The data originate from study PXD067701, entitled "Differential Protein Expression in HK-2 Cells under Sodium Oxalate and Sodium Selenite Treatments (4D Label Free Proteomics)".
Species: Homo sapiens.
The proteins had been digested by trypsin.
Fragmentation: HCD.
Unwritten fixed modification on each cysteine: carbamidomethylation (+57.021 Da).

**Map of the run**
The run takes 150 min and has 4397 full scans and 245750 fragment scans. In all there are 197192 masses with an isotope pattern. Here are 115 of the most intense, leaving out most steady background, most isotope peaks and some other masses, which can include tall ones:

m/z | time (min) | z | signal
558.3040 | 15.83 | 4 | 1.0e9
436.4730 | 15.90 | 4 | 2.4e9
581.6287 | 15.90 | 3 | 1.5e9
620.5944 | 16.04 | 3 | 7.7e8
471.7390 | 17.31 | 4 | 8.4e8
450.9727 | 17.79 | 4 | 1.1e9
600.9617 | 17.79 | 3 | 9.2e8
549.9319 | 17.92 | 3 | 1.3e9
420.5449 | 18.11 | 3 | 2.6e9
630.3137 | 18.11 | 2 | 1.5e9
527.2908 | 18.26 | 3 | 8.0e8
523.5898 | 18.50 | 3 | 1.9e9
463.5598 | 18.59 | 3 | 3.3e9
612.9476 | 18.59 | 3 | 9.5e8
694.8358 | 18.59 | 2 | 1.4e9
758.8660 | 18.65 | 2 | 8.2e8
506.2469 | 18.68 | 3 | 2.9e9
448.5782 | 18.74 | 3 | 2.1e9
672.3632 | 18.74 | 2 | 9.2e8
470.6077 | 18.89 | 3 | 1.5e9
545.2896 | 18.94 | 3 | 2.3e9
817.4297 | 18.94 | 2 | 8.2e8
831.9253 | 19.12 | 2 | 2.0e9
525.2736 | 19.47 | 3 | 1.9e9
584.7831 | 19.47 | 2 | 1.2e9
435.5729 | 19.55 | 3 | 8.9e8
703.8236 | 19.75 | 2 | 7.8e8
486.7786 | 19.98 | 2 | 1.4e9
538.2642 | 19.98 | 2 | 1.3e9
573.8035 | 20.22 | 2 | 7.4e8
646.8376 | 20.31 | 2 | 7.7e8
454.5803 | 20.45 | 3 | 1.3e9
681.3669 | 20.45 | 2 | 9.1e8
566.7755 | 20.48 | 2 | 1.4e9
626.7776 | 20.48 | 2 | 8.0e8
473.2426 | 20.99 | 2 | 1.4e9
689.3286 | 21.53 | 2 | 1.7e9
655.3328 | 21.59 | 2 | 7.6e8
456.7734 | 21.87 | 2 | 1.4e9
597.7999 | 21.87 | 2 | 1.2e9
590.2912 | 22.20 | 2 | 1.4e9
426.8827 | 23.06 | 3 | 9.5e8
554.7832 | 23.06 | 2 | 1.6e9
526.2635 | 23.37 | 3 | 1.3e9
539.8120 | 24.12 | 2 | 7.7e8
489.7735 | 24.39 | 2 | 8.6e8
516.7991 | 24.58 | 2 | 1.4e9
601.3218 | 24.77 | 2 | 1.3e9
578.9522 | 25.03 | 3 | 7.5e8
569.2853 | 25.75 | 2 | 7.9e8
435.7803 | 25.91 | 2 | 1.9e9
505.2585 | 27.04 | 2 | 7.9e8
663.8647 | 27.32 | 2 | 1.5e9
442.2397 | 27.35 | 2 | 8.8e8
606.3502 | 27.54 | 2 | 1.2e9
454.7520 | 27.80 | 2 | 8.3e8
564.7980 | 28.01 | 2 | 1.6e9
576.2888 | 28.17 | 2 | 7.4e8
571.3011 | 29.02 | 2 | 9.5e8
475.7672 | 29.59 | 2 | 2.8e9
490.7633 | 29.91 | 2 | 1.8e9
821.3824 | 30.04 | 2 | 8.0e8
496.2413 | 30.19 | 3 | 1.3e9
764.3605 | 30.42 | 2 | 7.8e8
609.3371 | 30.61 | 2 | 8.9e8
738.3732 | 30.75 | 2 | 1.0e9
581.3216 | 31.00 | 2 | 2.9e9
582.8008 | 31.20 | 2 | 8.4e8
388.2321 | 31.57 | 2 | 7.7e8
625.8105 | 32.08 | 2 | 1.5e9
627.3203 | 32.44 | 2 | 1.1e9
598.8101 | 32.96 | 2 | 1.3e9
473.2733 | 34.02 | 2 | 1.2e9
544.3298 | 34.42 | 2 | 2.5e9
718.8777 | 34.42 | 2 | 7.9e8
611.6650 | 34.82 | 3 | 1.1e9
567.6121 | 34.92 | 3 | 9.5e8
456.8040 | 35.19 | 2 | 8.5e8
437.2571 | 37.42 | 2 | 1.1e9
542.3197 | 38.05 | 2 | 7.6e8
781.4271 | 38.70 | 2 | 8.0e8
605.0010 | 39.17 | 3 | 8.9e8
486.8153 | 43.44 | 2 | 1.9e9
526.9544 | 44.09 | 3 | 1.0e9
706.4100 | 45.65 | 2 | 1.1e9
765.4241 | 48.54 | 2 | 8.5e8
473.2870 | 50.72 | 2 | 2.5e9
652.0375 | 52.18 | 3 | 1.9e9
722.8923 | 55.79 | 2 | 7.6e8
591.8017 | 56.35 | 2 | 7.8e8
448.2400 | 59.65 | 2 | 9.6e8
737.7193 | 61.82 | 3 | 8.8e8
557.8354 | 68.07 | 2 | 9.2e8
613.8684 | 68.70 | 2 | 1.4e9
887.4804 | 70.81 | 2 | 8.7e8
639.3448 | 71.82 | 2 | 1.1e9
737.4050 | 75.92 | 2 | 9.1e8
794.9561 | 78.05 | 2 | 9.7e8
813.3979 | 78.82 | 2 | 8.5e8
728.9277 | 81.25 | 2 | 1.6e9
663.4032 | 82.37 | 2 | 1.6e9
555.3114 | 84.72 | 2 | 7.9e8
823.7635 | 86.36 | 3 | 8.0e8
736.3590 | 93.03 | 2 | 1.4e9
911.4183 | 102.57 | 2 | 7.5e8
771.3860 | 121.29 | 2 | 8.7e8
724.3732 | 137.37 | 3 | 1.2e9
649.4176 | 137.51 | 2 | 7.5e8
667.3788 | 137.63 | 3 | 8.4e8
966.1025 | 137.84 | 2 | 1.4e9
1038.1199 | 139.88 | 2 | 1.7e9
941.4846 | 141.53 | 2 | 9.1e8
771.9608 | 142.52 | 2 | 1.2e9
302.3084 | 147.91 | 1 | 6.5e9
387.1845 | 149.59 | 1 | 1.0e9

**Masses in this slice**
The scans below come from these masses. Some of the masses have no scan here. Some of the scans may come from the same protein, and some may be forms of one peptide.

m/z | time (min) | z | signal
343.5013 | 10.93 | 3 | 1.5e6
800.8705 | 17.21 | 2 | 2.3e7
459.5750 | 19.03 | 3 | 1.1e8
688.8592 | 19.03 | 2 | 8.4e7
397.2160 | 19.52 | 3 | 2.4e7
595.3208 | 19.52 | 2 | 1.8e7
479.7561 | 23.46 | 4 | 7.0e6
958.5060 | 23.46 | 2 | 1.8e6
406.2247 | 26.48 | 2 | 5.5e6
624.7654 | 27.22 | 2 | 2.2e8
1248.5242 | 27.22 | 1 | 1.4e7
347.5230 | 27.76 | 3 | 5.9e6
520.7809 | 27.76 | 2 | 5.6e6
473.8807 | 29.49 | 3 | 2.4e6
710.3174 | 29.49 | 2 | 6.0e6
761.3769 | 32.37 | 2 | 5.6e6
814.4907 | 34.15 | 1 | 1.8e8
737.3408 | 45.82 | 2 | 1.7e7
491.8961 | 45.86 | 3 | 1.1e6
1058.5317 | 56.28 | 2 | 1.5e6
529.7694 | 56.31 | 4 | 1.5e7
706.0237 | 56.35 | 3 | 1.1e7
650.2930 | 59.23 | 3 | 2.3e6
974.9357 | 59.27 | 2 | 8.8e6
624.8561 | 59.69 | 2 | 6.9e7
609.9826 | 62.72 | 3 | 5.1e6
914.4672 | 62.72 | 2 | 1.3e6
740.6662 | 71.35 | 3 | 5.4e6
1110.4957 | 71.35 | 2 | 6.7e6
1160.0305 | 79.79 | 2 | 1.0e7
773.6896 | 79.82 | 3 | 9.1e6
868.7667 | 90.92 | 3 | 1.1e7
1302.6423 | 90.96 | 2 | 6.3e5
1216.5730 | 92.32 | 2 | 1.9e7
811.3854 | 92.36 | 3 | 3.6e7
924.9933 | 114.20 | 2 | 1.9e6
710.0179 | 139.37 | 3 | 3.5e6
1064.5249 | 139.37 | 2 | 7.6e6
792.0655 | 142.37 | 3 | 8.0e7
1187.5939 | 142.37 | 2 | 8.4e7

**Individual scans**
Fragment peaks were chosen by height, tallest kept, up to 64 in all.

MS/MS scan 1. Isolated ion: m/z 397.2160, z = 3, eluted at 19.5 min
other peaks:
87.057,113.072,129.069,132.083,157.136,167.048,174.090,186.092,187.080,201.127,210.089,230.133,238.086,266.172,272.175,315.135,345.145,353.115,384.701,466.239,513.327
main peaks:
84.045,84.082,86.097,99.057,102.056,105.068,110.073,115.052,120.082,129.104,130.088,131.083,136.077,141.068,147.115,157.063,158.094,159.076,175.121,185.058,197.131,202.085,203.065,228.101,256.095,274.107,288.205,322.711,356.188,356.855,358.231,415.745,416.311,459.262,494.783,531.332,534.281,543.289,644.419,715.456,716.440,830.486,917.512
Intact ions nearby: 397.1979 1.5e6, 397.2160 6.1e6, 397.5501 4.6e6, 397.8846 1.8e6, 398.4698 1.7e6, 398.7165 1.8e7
Assignments: {"y1 +R": 175.121, "y2 +I": 288.205, "y4 +DK": 531.332, "y4²⁺": 266.172, "y5 +L": 644.419, "y5²⁺": 322.711, "y6 +A": 715.456, "y6²⁺": 358.231, "y7 +D": 830.486, "y7²⁺": 415.745, "y8 +S": 917.512, "y8²⁺": 459.262, "y9²⁺ +A": 494.783, "b2 +SN": 202.085, "y1-NH3": 158.094, "y4-H2O": 513.327, "y10-NH3²⁺": 543.289, "b2-NH3": 185.058, "b3-NH3": 256.095, "a2": 174.090, "internal NA": 186.092, "internal ASD": 274.107, "internal ASDA": 345.145, "immonium K-NH3": 84.082, "immonium L/I": 86.097, "immonium N": 87.057}
Peptide: SNASDALDKIR, probability 0.99
From: Heat shock protein HSP 90-beta (HSP90AB1, P08238) (or a close relative)

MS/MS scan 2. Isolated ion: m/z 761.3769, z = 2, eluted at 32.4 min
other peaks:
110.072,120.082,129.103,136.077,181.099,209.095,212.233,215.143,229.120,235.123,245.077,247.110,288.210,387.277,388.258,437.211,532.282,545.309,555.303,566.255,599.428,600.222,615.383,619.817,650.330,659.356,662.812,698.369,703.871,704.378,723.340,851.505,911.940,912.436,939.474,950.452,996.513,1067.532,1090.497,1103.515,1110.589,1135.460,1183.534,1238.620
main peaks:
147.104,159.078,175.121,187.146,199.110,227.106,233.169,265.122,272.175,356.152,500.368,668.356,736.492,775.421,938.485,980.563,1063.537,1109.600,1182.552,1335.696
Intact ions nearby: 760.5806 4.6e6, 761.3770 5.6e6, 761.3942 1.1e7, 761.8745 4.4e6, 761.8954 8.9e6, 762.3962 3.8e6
Assignments: {"y3 +QLK": 388.258, "y5 +VQ": 615.383, "y6 +C": 775.421, "y7 +Y": 938.485, "y8 +E": 1067.532, "y9 +D": 1182.552, "b2 +EP": 227.106, "y1-H2O": 129.103, "b2-H2O": 209.095, "b4-H2O": 437.211, "b5-H2O": 566.255, "a2": 199.110, "immonium Y": 136.077}
Peptide: EPIDEYCVQQLK, probability 0.99
From: Heat shock protein HSP 90-beta (HSP90AB1, P08238) (or a close relative)

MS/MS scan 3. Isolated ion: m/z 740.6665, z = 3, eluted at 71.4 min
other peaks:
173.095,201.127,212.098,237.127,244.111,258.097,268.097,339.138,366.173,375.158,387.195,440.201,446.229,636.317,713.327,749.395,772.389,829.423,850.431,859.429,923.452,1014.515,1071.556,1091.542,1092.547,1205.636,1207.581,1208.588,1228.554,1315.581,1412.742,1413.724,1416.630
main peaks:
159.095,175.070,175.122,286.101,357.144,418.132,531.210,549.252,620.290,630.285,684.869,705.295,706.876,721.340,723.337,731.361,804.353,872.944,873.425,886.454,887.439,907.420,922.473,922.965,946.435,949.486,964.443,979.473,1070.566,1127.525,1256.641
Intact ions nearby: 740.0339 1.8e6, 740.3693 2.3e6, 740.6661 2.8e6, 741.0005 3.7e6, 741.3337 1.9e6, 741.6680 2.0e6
Assignments: {"y1 +R": 175.122, "y4 +NME": 549.252, "y5 +A": 620.290, "y6 +T": 721.340, "y7 +W": 907.420, "y8 +G": 964.443, "y9 +Y": 1127.525, "y10 +T": 1228.554, "y11 +S": 1315.581, "y12 +T": 1416.630, "b2 +SS": 175.070, "b7": 804.353, "y8-H2O": 946.435, "internal PCCI": 531.210, "internal PCCIV": 630.285, "immonium W": 159.095}
Peptide: SSPCCIVTSTYGWTANMER, probability 0.99
From: Heat shock protein HSP 90-beta (HSP90AB1, P08238)

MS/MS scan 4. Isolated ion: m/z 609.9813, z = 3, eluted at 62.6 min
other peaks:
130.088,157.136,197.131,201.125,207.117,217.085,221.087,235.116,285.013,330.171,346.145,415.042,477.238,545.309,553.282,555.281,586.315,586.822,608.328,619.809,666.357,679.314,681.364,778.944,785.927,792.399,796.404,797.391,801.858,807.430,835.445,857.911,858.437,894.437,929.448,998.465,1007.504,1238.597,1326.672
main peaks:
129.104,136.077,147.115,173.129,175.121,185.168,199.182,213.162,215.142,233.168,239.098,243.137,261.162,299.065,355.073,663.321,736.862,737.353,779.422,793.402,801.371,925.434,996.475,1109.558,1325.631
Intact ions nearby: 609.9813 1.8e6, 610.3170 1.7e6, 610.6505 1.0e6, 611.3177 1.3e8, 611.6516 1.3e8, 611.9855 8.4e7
Assignments: {"y1 +K": 147.115, "y5": 681.364, "y6 +D": 796.404, "y7 +E": 925.434, "y8 +A": 996.475, "y9 +L": 1109.558, "y9²⁺": 555.281, "y10 +E": 1238.597, "y10²⁺": 619.809, "y11 +S": 1325.631, "y11²⁺": 663.321, "y12²⁺ +F": 736.862, "y13²⁺ +L": 793.402, "y14²⁺ +E": 857.911, "b2 +LE": 243.137, "y1-H2O": 129.104, "y1-NH3": 130.088, "a2": 215.142, "internal SEL": 330.171, "internal ELFS": 477.238, "immonium Y": 136.077}
Peptide: LELFSELAEDKENYK, probability 0.99
From: Heat shock protein HSP 90-beta (HSP90AB1, P08238)

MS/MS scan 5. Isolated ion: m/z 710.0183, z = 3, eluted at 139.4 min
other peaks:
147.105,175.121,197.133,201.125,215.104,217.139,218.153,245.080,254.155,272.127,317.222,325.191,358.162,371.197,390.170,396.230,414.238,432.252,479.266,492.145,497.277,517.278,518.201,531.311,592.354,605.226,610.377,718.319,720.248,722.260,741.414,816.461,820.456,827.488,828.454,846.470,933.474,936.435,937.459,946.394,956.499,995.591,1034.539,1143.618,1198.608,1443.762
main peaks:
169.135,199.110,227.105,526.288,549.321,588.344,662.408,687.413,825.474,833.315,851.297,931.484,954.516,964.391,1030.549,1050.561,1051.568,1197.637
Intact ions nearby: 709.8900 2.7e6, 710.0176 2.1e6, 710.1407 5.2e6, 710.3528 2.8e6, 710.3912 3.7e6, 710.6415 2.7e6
Assignments: {"y1 +R": 175.121, "y4 +NFI": 549.321, "y5 +L": 662.408, "y6 +Y": 825.474, "y7 +E": 954.516, "y8 +P": 1051.568, "y8²⁺": 526.288, "b6": 722.260, "b7 +E": 851.297, "b8 +L": 964.391, "y4-H2O": 531.311, "y8-NH3": 1034.539, "y8-H2O²⁺": 517.278, "a2": 217.139, "internal PE-CO": 199.110, "internal PE": 227.105, "internal DE": 245.080, "internal DEL": 358.162, "internal PEY": 390.170, "internal SCDE": 492.145, "internal CDEL": 518.201}
Peptide: IMDSCDELIPEYLNFIR, probability 0.99
From: Heat shock protein HSP 90-beta (HSP90AB1, P08238)

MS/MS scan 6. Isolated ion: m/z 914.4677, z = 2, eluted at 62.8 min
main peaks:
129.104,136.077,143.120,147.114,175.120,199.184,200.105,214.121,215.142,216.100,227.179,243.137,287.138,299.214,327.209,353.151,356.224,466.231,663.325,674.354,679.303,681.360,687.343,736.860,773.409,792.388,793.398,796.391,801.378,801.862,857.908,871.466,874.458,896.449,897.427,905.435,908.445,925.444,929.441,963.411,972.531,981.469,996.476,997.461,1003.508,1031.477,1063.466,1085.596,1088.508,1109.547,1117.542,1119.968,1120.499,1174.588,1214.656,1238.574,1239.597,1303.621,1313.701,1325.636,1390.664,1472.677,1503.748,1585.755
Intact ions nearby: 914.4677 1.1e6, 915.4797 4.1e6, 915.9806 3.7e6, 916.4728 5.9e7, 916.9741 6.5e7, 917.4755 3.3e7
The same neutral mass as scan 4, at another charge and at about the same time. Recurring here: scan 4's y8, y9, y10, y11, y11²⁺, y12²⁺, y13²⁺ and y14²⁺.
Assignments: {"y1 +K": 147.114, "y5": 681.360, "y6 +D": 796.391, "y7 +E": 925.444, "y8 +A": 996.476, "y9 +L": 1109.547, "y10 +E": 1238.574, "y11 +S": 1325.636, "y11²⁺": 663.325, "y12 +F": 1472.677, "y12²⁺": 736.860, "y13 +L": 1585.755, "y13²⁺": 793.398, "y14²⁺ +E": 857.908, "b2 +LE": 243.137, "b3 +L": 356.224, "y1-H2O": 129.104, "a2": 215.142, "p-H2O²⁺": 905.435, "immonium Y": 136.077}
Peptide: LELFSELAEDKENYK, probability 0.99
From: Heat shock protein HSP 90-beta (HSP90AB1, P08238)

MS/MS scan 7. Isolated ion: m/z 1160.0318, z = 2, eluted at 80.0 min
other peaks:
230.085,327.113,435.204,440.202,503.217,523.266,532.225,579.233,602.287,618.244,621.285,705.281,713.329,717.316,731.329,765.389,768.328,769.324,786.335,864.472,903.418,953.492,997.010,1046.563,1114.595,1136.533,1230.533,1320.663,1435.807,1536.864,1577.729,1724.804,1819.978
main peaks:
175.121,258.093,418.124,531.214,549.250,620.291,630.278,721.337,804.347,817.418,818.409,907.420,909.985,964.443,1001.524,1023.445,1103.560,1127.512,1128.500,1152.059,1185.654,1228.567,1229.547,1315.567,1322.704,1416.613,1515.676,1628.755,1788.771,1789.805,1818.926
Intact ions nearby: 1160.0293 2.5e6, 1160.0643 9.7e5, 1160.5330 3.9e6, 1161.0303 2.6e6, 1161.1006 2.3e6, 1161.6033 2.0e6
Compared with scan 3, the neutral mass is about 99.07 Da heavier. Recurring here: scan 3's y5, y6, y7, y8, y9, y10, y11 and y12. Shifted by that mass: that scan's b7 to 903.418 (b8 here).
Assignments: {"y1 +R": 175.121, "y3 +ME": 435.204, "y4 +N": 549.250, "y5 +A": 620.291, "y6 +T": 721.337, "y7 +W": 907.420, "y8 +G": 964.443, "y9 +Y": 1127.512, "y10 +T": 1228.567, "y11 +S": 1315.567, "y12 +T": 1416.613, "y13 +V": 1515.676, "y14 +I": 1628.755, "y15 +C": 1788.771, "y17²⁺ +PC": 1023.445, "b5": 531.214, "b7 +CI": 804.347, "b8 +V": 903.418, "y4-NH3": 532.225, "y5-H2O": 602.287, "b7-H2O": 786.335, "internal PC": 258.093, "internal PCC": 418.124, "internal PCCIV": 630.278, "internal PCCIVT": 731.329}
Peptide: VSSPCCIVTSTYGWTANMER, probability 0.99
From: Heat shock protein HSP 90-beta (HSP90AB1, P08238)

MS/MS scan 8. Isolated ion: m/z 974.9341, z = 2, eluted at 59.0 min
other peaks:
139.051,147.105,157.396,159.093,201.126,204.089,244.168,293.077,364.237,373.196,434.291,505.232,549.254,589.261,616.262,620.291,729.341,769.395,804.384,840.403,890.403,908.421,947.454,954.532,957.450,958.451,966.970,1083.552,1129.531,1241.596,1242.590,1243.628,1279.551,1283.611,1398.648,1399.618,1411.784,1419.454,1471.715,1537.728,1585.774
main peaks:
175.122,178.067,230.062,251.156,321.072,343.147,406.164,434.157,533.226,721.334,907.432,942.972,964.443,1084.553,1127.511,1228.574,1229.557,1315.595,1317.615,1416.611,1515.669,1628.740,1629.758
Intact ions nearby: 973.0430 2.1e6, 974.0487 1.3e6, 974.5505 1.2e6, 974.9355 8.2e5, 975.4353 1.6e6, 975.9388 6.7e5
Against scan 3, the neutral mass is about 271.12 Da lighter. The peaks in common include scan 3's y5, y6, y7, y8, y9, y10, y11 and y12. Shifted by that mass: that scan's b7 to 533.226 (b4 here).
Assignments: {"y1 +R": 175.122, "y4 +NME": 549.254, "y5 +A": 620.291, "y6 +T": 721.334, "y7 +W": 907.432, "y8 +G": 964.443, "y9 +Y": 1127.511, "y10 +T": 1228.574, "y11 +S": 1315.595, "y12 +T": 1416.611, "b2 +CC": 321.072, "b3 +I": 434.157, "b4 +V": 533.226, "y7-NH3": 890.403, "y12-H2O": 1398.648, "y12-NH3": 1399.618, "b5-H2O": 616.262, "a2": 293.077, "a3": 406.164, "a4": 505.232, "internal VT": 201.126, "internal CIV": 373.196, "immonium W": 159.093}
Peptide: CCIVTSTYGWTANMER, probability 0.99
From: Heat shock protein HSP 90-beta (HSP90AB1, P08238) (or a close relative)

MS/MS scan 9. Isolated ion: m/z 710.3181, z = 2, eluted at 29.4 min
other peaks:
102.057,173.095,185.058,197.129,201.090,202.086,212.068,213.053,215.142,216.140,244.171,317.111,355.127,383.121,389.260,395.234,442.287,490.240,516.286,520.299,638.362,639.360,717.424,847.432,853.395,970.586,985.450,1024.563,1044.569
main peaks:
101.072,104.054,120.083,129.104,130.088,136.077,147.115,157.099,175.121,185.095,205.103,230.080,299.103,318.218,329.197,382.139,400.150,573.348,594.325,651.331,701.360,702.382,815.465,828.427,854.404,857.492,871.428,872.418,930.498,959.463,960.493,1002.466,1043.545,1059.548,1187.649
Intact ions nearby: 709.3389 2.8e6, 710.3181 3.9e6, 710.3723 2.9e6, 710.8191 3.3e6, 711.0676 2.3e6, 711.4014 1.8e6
Assignments: {"y1 +K": 147.115, "y2 +K(carb)": 318.218, "y3 +A": 389.260, "y4 +M": 520.299, "y5 +M": 651.331, "y7 +GY": 871.428, "y8 +M": 1002.466, "b2 +DN": 230.080, "b3 +S": 317.111, "y1-H2O": 129.104, "y1-NH3": 130.088, "y7-NH3": 854.404, "y8-NH3": 985.450, "b2-H2O": 212.068, "b2-NH3": 213.053, "b3-H2O": 299.103, "b4-H2O": 400.150, "a2": 202.086, "immonium M": 104.054, "immonium Y": 136.077}
Peptide: DNSTMGYMMAK(carb)K, probability 0.90
From: Heat shock protein HSP 90-beta (HSP90AB1, P08238) (or a close relative)

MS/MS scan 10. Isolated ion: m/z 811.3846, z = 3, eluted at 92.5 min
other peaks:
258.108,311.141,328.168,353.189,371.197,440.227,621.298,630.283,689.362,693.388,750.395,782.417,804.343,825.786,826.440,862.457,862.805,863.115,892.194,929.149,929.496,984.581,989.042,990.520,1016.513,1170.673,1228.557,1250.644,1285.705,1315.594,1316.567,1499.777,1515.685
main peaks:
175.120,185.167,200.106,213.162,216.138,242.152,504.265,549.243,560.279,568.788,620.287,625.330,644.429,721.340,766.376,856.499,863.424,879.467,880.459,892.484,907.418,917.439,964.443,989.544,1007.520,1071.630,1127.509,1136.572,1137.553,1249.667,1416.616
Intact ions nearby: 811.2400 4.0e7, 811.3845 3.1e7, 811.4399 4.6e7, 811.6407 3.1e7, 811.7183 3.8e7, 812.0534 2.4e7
Against scan 7, this peptide measures about 113.08 Da heavier. The peaks in common include that scan's y6, y7, y8, y9, y10, y11, y12 and y13. Shifted by that mass: that scan's b7 to 917.439 (b8 here), b8 to 1016.513 (b9 here).
Assignments: {"y1 +R": 175.120, "y4 +NME": 549.243, "y5 +A": 620.287, "y6 +T": 721.340, "y7 +W": 907.418, "y8 +G": 964.443, "y9 +Y": 1127.509, "y10 +T": 1228.557, "y11 +S": 1315.594, "y12 +T": 1416.616, "y13 +V": 1515.685, "b2 +LV": 213.162, "b7": 804.343, "b8 +I": 917.439, "b9 +V": 1016.513, "a2": 185.167, "internal VSSP": 371.197, "internal PCCIV": 630.283}
Peptide: LVSSPCCIVTSTYGWTANMER, probability 0.99
From: Heat shock protein HSP 90-beta (HSP90AB1, P08238)
Apparently also in the isolation window: KLHEEEIQELQAQIQEQHVQIDVDVSKPDLTAALR, 5+, precursor 811.04. Ions: b6 766.376, y8 856.499, b7 879.467, b8 1007.520, y10 1071.630, b9 1136.572

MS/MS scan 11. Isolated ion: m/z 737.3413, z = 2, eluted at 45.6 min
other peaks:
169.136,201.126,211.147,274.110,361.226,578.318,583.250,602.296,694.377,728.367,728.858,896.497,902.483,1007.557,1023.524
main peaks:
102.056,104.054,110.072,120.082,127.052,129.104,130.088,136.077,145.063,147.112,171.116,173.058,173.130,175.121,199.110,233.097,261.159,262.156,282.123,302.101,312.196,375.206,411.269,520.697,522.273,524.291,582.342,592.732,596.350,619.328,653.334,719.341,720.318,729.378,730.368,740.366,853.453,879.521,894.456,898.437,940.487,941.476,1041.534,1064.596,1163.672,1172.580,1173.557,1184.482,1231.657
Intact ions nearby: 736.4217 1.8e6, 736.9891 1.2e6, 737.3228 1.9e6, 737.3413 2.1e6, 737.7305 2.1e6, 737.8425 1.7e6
Assignments: {"y1 +R": 175.121, "y2 +S": 262.156, "y3 +V": 361.226, "y4 +Y": 524.291, "y5 +E": 653.334, "y6 +S": 740.366, "y7 +L": 853.453, "y8 +S": 940.487, "y9 +T": 1041.534, "y10 +M": 1172.580, "b2 +GD": 173.058, "b3 +E": 302.101, "y9-H2O": 1023.524, "a2": 145.063, "a3": 274.110, "internal SL-CO": 173.130, "internal SL": 201.126, "internal MT": 233.097, "immonium E": 102.056, "immonium M": 104.054, "immonium Y": 136.077}
Peptide: GDEMTSLSEYVSR, probability 0.99
From: Heat shock protein HSP 90-beta (HSP90AB1, P08238)

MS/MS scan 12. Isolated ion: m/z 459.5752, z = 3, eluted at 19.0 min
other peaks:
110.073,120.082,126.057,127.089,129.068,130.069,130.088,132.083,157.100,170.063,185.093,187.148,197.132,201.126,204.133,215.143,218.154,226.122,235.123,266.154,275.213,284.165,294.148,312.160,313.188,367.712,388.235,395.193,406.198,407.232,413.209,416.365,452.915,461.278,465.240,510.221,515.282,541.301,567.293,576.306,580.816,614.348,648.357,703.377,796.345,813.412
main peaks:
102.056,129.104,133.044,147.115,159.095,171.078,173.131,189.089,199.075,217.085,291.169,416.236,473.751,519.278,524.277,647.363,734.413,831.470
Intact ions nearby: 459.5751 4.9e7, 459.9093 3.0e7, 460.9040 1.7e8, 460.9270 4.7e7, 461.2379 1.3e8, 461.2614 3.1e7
Assignments: {"y1 +K": 147.115, "y2 +G": 204.133, "y3 +S": 291.169, "y4 +D": 406.198, "y5 +L": 519.278, "y7 +SK": 734.413, "y7²⁺": 367.712, "y8 +P": 831.470, "y8²⁺": 416.236, "y9²⁺ +D": 473.751, "y10²⁺ +T": 524.277, "y11²⁺ +L": 580.816, "b2 +ES": 217.085, "y1-H2O": 129.104, "y1-NH3": 130.088, "y8-H2O²⁺": 407.232, "y9-NH3²⁺": 465.240, "b2-H2O": 199.075, "b3-H2O": 312.160, "b4-H2O": 413.209, "a1": 102.056, "a2": 189.089, "internal PS-CO": 157.100, "internal SL-CO": 173.131, "internal PS": 185.093, "internal LT-CO": 187.148, "internal LT-H2O": 197.132, "internal SL": 201.126, "internal LT": 215.143, "internal PSK": 313.188, "internal PSKLD": 541.301}
Peptide: ESLTDPSKLDSGK, probability 0.99
From: Heat shock protein HSP 90-beta (HSP90AB1, P08238) (or a close relative)

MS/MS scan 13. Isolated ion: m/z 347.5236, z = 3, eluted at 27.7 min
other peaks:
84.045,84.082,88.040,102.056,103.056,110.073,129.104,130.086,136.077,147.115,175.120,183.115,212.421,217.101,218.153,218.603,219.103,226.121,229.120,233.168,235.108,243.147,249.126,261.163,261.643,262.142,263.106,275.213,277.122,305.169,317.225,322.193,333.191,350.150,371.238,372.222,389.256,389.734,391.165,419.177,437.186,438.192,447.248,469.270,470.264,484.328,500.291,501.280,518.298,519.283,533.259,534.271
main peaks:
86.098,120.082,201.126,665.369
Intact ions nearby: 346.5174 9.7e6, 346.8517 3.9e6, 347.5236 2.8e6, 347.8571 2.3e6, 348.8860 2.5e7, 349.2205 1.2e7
Assignments: {"y1 +K": 147.115, "y2 +K": 275.213, "y3 +N": 389.256, "y4 +E": 518.298, "y5 +F": 665.369, "y5²⁺": 333.191, "y6²⁺ +L": 389.734, "y7²⁺ +D": 447.248, "b2 +FD": 263.106, "y1-H2O": 129.104, "y1-NH3": 130.086, "y4-H2O": 500.291, "y4-NH3": 501.280, "a2": 235.108, "internal DL-CO": 201.126, "internal DL": 229.120, "internal LF-CO": 233.168, "internal NK": 243.147, "internal FE-CO": 249.126, "internal LF": 261.163, "internal FE": 277.122, "internal FEN": 391.165, "immonium E-H2O": 84.045, "immonium K-NH3": 84.082, "immonium L/I": 86.098, "immonium D": 88.040, "immonium E": 102.056, "immonium F": 120.082}
Peptide: FDLFENKK, probability 0.99
From: Heat shock protein HSP 90-beta (HSP90AB1, P08238) (or a close relative)

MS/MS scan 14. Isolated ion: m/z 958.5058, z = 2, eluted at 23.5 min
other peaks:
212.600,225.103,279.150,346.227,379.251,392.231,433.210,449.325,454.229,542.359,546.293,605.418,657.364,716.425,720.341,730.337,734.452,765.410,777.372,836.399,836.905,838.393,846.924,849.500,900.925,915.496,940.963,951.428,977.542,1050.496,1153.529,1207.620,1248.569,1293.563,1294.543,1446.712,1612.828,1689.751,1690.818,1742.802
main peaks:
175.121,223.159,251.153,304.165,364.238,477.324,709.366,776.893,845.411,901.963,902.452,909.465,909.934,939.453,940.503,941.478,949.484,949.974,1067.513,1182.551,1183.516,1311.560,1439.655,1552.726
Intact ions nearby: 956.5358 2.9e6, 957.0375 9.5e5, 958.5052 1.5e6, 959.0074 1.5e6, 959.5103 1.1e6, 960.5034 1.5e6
Assignments: {"y1 +R": 175.121, "y2 +E": 304.165, "y3 +E": 433.210, "y4 +L": 546.293, "y5 +Y": 709.366, "y6 +E": 838.393, "y7 +T": 939.453, "y8 +Q": 1067.513, "y9 +D": 1182.551, "y10 +E": 1311.560, "y11 +K": 1439.655, "y11²⁺": 720.341, "y12 +L": 1552.726, "y12²⁺": 776.893, "y13²⁺ +H": 845.411, "y14²⁺ +L": 901.963, "b3 +ILH": 364.238, "b4 +L": 477.324, "b5 +K": 605.418, "b6 +E": 734.452, "b7 +D": 849.500, "b8 +Q": 977.542, "b10 +TE": 1207.620, "b13 +YLE": 1612.828, "y8-NH3": 1050.496, "y10-H2O": 1293.563, "y10-NH3": 1294.543, "y13-H2O²⁺": 836.399, "y13-NH3²⁺": 836.905, "b3-H2O": 346.227, "a4": 449.325, "p-H2O²⁺": 949.484, "p-NH3²⁺": 949.974, "internal LH-CO": 223.159, "internal LH": 251.153, "internal HLK": 379.251}
Peptide: ILHLKEDQTEYLEER, probability 0.99
From: Heat shock protein HSP 90-beta (HSP90AB1, P08238) (or a close relative)

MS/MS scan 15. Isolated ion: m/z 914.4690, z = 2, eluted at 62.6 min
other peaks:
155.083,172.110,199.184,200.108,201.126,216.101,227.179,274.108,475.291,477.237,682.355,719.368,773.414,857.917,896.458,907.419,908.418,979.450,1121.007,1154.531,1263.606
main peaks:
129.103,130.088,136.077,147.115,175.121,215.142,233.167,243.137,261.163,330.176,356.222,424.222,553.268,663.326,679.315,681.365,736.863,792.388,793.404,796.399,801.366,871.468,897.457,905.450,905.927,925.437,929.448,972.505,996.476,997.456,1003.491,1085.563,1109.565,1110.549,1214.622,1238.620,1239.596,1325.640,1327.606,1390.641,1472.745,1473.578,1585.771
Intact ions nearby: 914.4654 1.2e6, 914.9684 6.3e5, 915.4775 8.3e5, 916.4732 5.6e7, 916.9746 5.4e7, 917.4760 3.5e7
The same neutral mass as scan 4, in a different charge state and at about the same time. The peaks in common include that scan's y8, y9, y10, y11, y11²⁺, y12²⁺, y13²⁺ and y14²⁺.
Assignments: {"y1 +K": 147.115, "y3 +NY": 424.222, "y4 +E": 553.268, "y5 +K": 681.365, "y6 +D": 796.399, "y7 +E": 925.437, "y8 +A": 996.476, "y9 +L": 1109.565, "y10 +E": 1238.620, "y11 +S": 1325.640, "y11²⁺": 663.326, "y12²⁺ +F": 736.863, "y13 +L": 1585.771, "y13²⁺": 793.404, "y14²⁺ +E": 857.917, "b2 +LE": 243.137, "b3 +L": 356.222, "b6 +FSE": 719.368, "y1-H2O": 129.103, "y1-NH3": 130.088, "y7-H2O": 907.419, "y7-NH3": 908.418, "y8-NH3": 979.450, "a2": 215.142, "p-H2O²⁺": 905.450, "internal LF-CO": 233.167, "internal LF": 261.163, "internal ELFS": 477.237, "immonium Y": 136.077}
Peptide: LELFSELAEDKENYK, probability 0.99
From: Heat shock protein HSP 90-beta (HSP90AB1, P08238)

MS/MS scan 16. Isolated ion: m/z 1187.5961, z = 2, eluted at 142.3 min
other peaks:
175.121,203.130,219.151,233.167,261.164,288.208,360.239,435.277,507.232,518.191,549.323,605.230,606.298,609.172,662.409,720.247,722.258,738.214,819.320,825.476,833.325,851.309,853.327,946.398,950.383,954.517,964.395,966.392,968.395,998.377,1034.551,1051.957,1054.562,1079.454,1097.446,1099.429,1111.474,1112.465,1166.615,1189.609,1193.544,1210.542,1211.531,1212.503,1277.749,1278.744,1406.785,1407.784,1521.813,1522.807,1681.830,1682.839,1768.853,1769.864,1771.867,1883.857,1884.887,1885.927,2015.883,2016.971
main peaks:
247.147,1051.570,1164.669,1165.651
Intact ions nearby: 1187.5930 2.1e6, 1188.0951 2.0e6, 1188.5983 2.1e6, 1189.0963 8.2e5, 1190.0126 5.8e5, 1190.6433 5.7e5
Against scan 5, the neutral mass is about 246.14 Da heavier. Shared peaks include scan 5's y1, y4, y5, y6, y7 and y8. Shifted by that mass: that scan's b6 to 968.395 (b8 here), b7 to 1097.446 (b9 here), b8 to 1210.542 (b10 here).
Assignments: {"y1 +R": 175.121, "y2 +I": 288.208, "y3 +F": 435.277, "y4 +N": 549.323, "y5 +L": 662.409, "y6 +Y": 825.476, "y7 +E": 954.517, "y8 +P": 1051.570, "y9 +I": 1164.669, "y10 +L": 1277.749, "y11 +E": 1406.785, "y12 +D": 1521.813, "y13 +C": 1681.830, "y14 +S": 1768.853, "b2 +VF": 247.147, "b3 +I": 360.239, "b5 +MD": 606.298, "b8 +SCD": 968.395, "b9 +E": 1097.446, "b10 +L": 1210.542, "y8-NH3": 1034.551, "b8-H2O": 950.383, "a2": 219.151, "internal FI-CO": 233.167, "internal FI": 261.164, "internal FIMD": 507.232, "y10 M+1": 1278.744, "y11 M+1": 1407.784}
Peptide: VFIMDSCDELIPEYLNFIR, probability 0.99
From: Heat shock protein HSP 90-beta (HSP90AB1, P08238)

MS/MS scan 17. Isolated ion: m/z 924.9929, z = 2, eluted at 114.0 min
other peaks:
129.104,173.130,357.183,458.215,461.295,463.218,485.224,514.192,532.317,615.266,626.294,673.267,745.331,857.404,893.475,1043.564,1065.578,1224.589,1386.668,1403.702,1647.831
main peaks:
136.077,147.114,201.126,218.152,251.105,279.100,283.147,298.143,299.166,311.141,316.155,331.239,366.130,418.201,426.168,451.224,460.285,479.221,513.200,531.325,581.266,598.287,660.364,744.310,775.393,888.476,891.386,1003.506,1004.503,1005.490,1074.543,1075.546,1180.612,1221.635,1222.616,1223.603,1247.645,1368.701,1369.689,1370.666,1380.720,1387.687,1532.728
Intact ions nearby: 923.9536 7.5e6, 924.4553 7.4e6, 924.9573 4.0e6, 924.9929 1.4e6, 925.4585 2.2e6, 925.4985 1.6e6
Assignments: {"y1 +K": 147.114, "y11": 1247.645, "b3 +IGQ": 299.166, "b13": 1403.702, "b13-NH3": 1386.668, "immonium Y": 136.077}
Peptide: IGQFGVGFYSAYLVAEK, probability 0.25 / MGPFRVSDLAGLDVGWK with an M+1 precursor, probability 0.10
From: Heat shock protein HSP 90-beta (HSP90AB1, P08238) (or a close relative), if the peptide is right

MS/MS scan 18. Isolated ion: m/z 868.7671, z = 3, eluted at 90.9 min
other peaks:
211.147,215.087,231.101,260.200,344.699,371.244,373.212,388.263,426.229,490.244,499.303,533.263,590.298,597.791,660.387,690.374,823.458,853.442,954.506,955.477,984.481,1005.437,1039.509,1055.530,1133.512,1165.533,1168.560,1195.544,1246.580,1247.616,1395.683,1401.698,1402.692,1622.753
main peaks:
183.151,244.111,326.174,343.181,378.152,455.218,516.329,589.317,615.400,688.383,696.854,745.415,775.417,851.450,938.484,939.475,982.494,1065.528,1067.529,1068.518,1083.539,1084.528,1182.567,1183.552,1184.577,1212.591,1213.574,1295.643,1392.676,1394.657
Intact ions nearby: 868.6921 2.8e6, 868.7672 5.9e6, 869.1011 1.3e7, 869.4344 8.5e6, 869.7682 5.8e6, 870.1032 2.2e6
Against scan 2, the neutral mass is about 1082.54 Da heavier. The peaks in common include scan 2's y3, y6, y7, y8 and y9.
Assignments: {"y2 +LK": 260.200, "y3 +Q": 388.263, "y4 +Q": 516.329, "y5 +V": 615.400, "y6 +C": 775.417, "y7 +Y": 938.484, "y8 +E": 1067.529, "y9 +D": 1182.567, "y10 +I": 1295.643, "y11 +P": 1392.676, "y11²⁺": 696.854, "b4": 490.244, "b5 +V": 589.317, "b6 +V": 688.383, "b6²⁺": 344.699, "b7 +Y": 851.450, "b7²⁺": 426.229, "b8 +M": 982.494, "b9 +T": 1083.539, "b10 +E": 1212.591, "y9-NH3": 1165.533, "b9-H2O": 1065.528, "b9-H2O²⁺": 533.263, "b10-NH3": 1195.544, "b10-H2O²⁺": 597.791, "a6": 660.387, "a7": 823.458, "internal PI-CO": 183.151, "internal PI": 211.147, "internal TE": 231.101, "internal PID": 326.174, "internal EPID": 455.218}
Peptide: RGFEVVYMTEPIDEYCVQQLK, probability 0.99
From: Heat shock protein HSP 90-beta (HSP90AB1, P08238)

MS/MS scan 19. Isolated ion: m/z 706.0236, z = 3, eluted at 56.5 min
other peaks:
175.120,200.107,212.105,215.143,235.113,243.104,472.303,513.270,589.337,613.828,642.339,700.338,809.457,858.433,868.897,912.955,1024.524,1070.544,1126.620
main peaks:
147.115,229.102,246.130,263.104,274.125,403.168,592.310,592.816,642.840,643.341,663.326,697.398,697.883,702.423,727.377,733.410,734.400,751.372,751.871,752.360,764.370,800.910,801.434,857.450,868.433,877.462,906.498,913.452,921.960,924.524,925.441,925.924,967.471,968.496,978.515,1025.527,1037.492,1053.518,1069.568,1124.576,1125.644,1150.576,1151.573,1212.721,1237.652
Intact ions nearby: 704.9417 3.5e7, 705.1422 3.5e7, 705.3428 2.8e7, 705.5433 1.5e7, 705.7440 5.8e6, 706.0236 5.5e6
Assignments: {"y1 +K": 147.115, "y6": 809.457, "y8 +ED": 1053.518, "y9 +A": 1124.576, "y10 +L": 1237.652, "y12²⁺ +SE": 727.377, "y13²⁺ +F": 800.910, "y14²⁺ +L": 857.450, "y15²⁺ +E": 921.960, "y16²⁺ +L": 978.515, "b2 +CL": 274.125, "b3 +E": 403.168, "b5 +LF": 663.326, "y15-H2O²⁺": 912.955, "y15-NH3²⁺": 913.452, "a2": 246.130, "p-NH3³⁺": 700.338}
Peptide: CLELFSELAEDKENYKK, probability 0.99
From: Heat shock protein HSP 90-beta (HSP90AB1, P08238)

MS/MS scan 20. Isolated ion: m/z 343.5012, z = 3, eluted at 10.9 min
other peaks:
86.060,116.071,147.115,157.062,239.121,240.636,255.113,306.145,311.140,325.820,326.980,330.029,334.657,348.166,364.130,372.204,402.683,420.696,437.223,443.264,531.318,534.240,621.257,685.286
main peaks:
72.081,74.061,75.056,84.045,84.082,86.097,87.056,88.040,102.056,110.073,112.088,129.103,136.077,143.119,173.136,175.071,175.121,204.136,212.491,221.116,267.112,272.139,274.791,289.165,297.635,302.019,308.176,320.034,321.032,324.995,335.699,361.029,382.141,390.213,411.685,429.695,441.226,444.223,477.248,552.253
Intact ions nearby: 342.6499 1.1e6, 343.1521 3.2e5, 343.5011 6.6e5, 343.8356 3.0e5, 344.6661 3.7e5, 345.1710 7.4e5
Assignments: {"y1 +R": 175.121, "y2 +N": 289.165, "y3 +T": 390.213, "y4 +S": 477.248, "y7²⁺ +HED": 429.695, "b3 +GIH": 308.176, "b4 +E": 437.223, "b5 +D": 552.253, "y2-NH3": 272.139, "y3-H2O": 372.204, "b5-H2O": 534.240, "b6-H2O²⁺": 311.140, "a2": 143.119, "internal HE": 267.112, "internal HED-H2O": 364.130, "internal HED": 382.141, "immonium T": 74.061, "immonium E-H2O": 84.045, "immonium L/I": 86.097, "immonium N": 87.056, "immonium D": 88.040, "immonium E": 102.056, "immonium H": 110.073, "immonium R-NH3": 112.088}
Peptide: GIHEDSTNR, probability 0.99
From: Heat shock protein HSP 90-beta (HSP90AB1, P08238)

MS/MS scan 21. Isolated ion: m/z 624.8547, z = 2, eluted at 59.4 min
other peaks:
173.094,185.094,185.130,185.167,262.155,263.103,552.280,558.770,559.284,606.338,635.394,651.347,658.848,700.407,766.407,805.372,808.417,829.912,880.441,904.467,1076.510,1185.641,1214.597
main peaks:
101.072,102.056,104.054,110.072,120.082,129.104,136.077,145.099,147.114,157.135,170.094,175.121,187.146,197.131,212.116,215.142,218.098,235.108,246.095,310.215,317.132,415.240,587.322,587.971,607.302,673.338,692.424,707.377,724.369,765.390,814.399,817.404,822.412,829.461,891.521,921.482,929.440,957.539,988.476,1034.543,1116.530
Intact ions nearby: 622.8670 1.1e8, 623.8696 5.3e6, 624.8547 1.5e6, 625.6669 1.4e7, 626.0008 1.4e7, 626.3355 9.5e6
Assignments: {"y1 +K": 147.114, "y6": 606.338, "y7 +T": 707.377, "y8 +D": 822.412, "y9 +V": 921.482, "y10 +I": 1034.543, "b2 +LT": 215.142, "b7": 700.407, "y1-H2O": 129.104, "y8-NH3": 805.372, "y9-NH3": 904.467, "b2-H2O": 197.131, "b3-H2O": 310.215, "a2": 187.146, "immonium M": 104.054}
Peptide: LTIVDTGIGMTK, probability 0.50 / LTLVDTGIGMTK, probability 0.50
From: Heat shock protein HSP 90-beta (HSP90AB1, P08238) (or a close relative)

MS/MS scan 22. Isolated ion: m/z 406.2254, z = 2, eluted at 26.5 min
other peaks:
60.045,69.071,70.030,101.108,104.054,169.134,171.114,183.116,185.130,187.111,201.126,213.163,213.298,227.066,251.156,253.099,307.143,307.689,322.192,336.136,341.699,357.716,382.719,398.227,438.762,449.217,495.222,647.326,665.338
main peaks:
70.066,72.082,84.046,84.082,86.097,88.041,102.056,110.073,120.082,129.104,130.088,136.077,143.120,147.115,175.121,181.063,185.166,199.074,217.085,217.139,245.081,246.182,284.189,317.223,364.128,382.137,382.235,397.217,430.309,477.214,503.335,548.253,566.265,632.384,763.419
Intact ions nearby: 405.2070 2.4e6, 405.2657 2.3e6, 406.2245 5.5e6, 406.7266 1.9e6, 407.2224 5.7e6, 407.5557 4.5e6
Assignments: {"y1 +K": 147.115, "y2 +V": 246.182, "y3 +A": 317.223, "y4 +L": 430.309, "y5²⁺ +H": 284.189, "y6²⁺ +D": 341.699, "b2 +ED": 245.081, "b3 +H": 382.137, "b4 +L": 495.222, "b5 +A": 566.265, "b6 +V": 665.338, "y1-H2O": 129.104, "y1-NH3": 130.088, "b2-H2O": 227.066, "b3-H2O": 364.128, "b4-H2O": 477.214, "b5-H2O": 548.253, "b6-H2O": 647.326, "a1": 102.056, "a2": 217.085, "p-H2O²⁺": 397.217, "internal AV-CO": 143.120, "internal AV": 171.114, "internal LA": 185.130, "internal HL": 251.156, "internal DH": 253.099, "internal HLA": 322.192, "immonium V": 72.082, "immonium E-H2O": 84.046, "immonium K-NH3": 84.082, "immonium L/I": 86.097, "immonium D": 88.041, "immonium K": 101.108, "immonium H": 110.073}
Peptide: EDHLAVK, probability 0.99
From: Heat shock protein HSP 90-beta (HSP90AB1, P08238) (or a close relative)

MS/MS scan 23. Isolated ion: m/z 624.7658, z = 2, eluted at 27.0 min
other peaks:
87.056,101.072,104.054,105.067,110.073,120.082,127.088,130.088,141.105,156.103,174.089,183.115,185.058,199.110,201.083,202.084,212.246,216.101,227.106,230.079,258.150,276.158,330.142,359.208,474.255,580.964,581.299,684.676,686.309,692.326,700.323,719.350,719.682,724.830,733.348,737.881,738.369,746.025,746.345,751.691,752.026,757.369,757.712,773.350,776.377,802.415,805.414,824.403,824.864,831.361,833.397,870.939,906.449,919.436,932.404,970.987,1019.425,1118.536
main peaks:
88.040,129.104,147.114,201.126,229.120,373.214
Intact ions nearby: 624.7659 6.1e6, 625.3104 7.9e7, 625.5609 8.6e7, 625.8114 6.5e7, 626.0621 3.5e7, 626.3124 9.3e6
Relative to scan 9, the neutral mass is about 171.10 Da lighter. Shared peaks include that scan's b2 and y1. Shifted by that mass: that scan's y7 to 700.323 (y6 here), y8 to 831.361 (y7 here).
Assignments: {"y1 +K": 147.114, "y6": 700.323, "y7 +M": 831.361, "y8 +T": 932.404, "y9 +S": 1019.425, "b2 +DN": 230.079, "y1-H2O": 129.104, "y1-NH3": 130.088, "y2-NH3": 201.126, "a1": 88.040, "a2": 202.084, "immonium N": 87.056, "immonium M": 104.054}
Peptide: DNSTMGYMMAK, probability 0.99
From: Heat shock protein HSP 90-beta (HSP90AB1, P08238) (or a close relative)

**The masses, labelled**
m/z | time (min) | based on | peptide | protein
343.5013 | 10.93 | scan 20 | GIHEDSTNR | HSP90AB1
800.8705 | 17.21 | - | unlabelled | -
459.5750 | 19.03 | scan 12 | ESLTDPSKLDSGK | HSP90AB1 (or a close relative)
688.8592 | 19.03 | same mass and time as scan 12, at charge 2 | ESLTDPSKLDSGK | HSP90AB1 (or a close relative)
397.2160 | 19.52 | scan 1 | SNASDALDKIR | HSP90AB1 (or a close relative)
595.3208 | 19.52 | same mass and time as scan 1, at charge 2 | SNASDALDKIR | HSP90AB1 (or a close relative)
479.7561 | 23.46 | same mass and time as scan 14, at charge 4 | ILHLKEDQTEYLEER | HSP90AB1 (or a close relative)
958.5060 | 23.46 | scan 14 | ILHLKEDQTEYLEER | HSP90AB1 (or a close relative)
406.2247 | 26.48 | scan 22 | EDHLAVK | HSP90AB1 (or a close relative)
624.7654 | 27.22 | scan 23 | DNSTMGYMMAK | HSP90AB1 (or a close relative)
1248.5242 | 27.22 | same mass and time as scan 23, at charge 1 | DNSTMGYMMAK | HSP90AB1 (or a close relative)
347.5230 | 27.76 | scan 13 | FDLFENKK | HSP90AB1 (or a close relative)
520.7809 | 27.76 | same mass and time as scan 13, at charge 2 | FDLFENKK | HSP90AB1 (or a close relative)
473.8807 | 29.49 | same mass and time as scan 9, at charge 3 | DNSTMGYMMAK(carb)K | HSP90AB1 (or a close relative)
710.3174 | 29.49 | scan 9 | DNSTMGYMMAK(carb)K | HSP90AB1 (or a close relative)
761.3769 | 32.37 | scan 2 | EPIDEYCVQQLK | HSP90AB1 (or a close relative)
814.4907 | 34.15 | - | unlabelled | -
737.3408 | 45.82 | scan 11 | GDEMTSLSEYVSR | HSP90AB1
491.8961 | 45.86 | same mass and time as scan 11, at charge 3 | GDEMTSLSEYVSR | HSP90AB1
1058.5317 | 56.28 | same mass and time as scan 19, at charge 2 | CLELFSELAEDKENYKK | HSP90AB1
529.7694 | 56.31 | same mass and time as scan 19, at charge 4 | CLELFSELAEDKENYKK | HSP90AB1
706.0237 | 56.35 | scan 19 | CLELFSELAEDKENYKK | HSP90AB1
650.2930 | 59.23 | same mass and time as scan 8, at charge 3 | CCIVTSTYGWTANMER | HSP90AB1 (or a close relative)
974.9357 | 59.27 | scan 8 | CCIVTSTYGWTANMER | HSP90AB1 (or a close relative)
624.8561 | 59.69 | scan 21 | LTIVDTGIGMTK (I or L uncertain) | HSP90AB1 (or a close relative)
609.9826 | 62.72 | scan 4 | LELFSELAEDKENYK | HSP90AB1
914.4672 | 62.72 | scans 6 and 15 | LELFSELAEDKENYK | HSP90AB1
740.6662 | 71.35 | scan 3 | SSPCCIVTSTYGWTANMER | HSP90AB1
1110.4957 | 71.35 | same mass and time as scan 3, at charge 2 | SSPCCIVTSTYGWTANMER | HSP90AB1
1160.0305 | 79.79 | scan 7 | VSSPCCIVTSTYGWTANMER | HSP90AB1
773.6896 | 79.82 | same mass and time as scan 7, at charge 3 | VSSPCCIVTSTYGWTANMER | HSP90AB1
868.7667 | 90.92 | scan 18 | RGFEVVYMTEPIDEYCVQQLK | HSP90AB1
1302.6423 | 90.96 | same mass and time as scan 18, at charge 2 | RGFEVVYMTEPIDEYCVQQLK | HSP90AB1
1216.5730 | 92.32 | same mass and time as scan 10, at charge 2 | LVSSPCCIVTSTYGWTANMER | HSP90AB1
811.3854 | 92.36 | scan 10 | LVSSPCCIVTSTYGWTANMER | HSP90AB1
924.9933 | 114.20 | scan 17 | IGQFGVGFYSAYLVAEK (only a guess) | HSP90AB1 (or a close relative), if the peptide is right
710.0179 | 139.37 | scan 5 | IMDSCDELIPEYLNFIR | HSP90AB1
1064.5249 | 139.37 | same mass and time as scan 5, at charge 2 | IMDSCDELIPEYLNFIR | HSP90AB1
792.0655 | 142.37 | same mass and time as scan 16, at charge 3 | VFIMDSCDELIPEYLNFIR | HSP90AB1
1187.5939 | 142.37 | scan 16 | VFIMDSCDELIPEYLNFIR | HSP90AB1

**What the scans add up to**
- Scans 1, 2, 3, 4, 5, 6, 7, 8, 9, 10, 11, 12, 13, 14, 15, 16, 18, 19, 20, 21, 22 and 23: 20 peptides of Heat shock protein HSP 90-beta (HSP90AB1, P08238). These scans cover residues 45-55, 57-69, 84-95, 182-196, 313-319, 341-348, 360-378, 412-428, 440-448, 463-475, 506-526, 584-604 and 613-624 of its 724 residues. 10 of the peptides could also come from a close relative. Scan 17 may belong here too.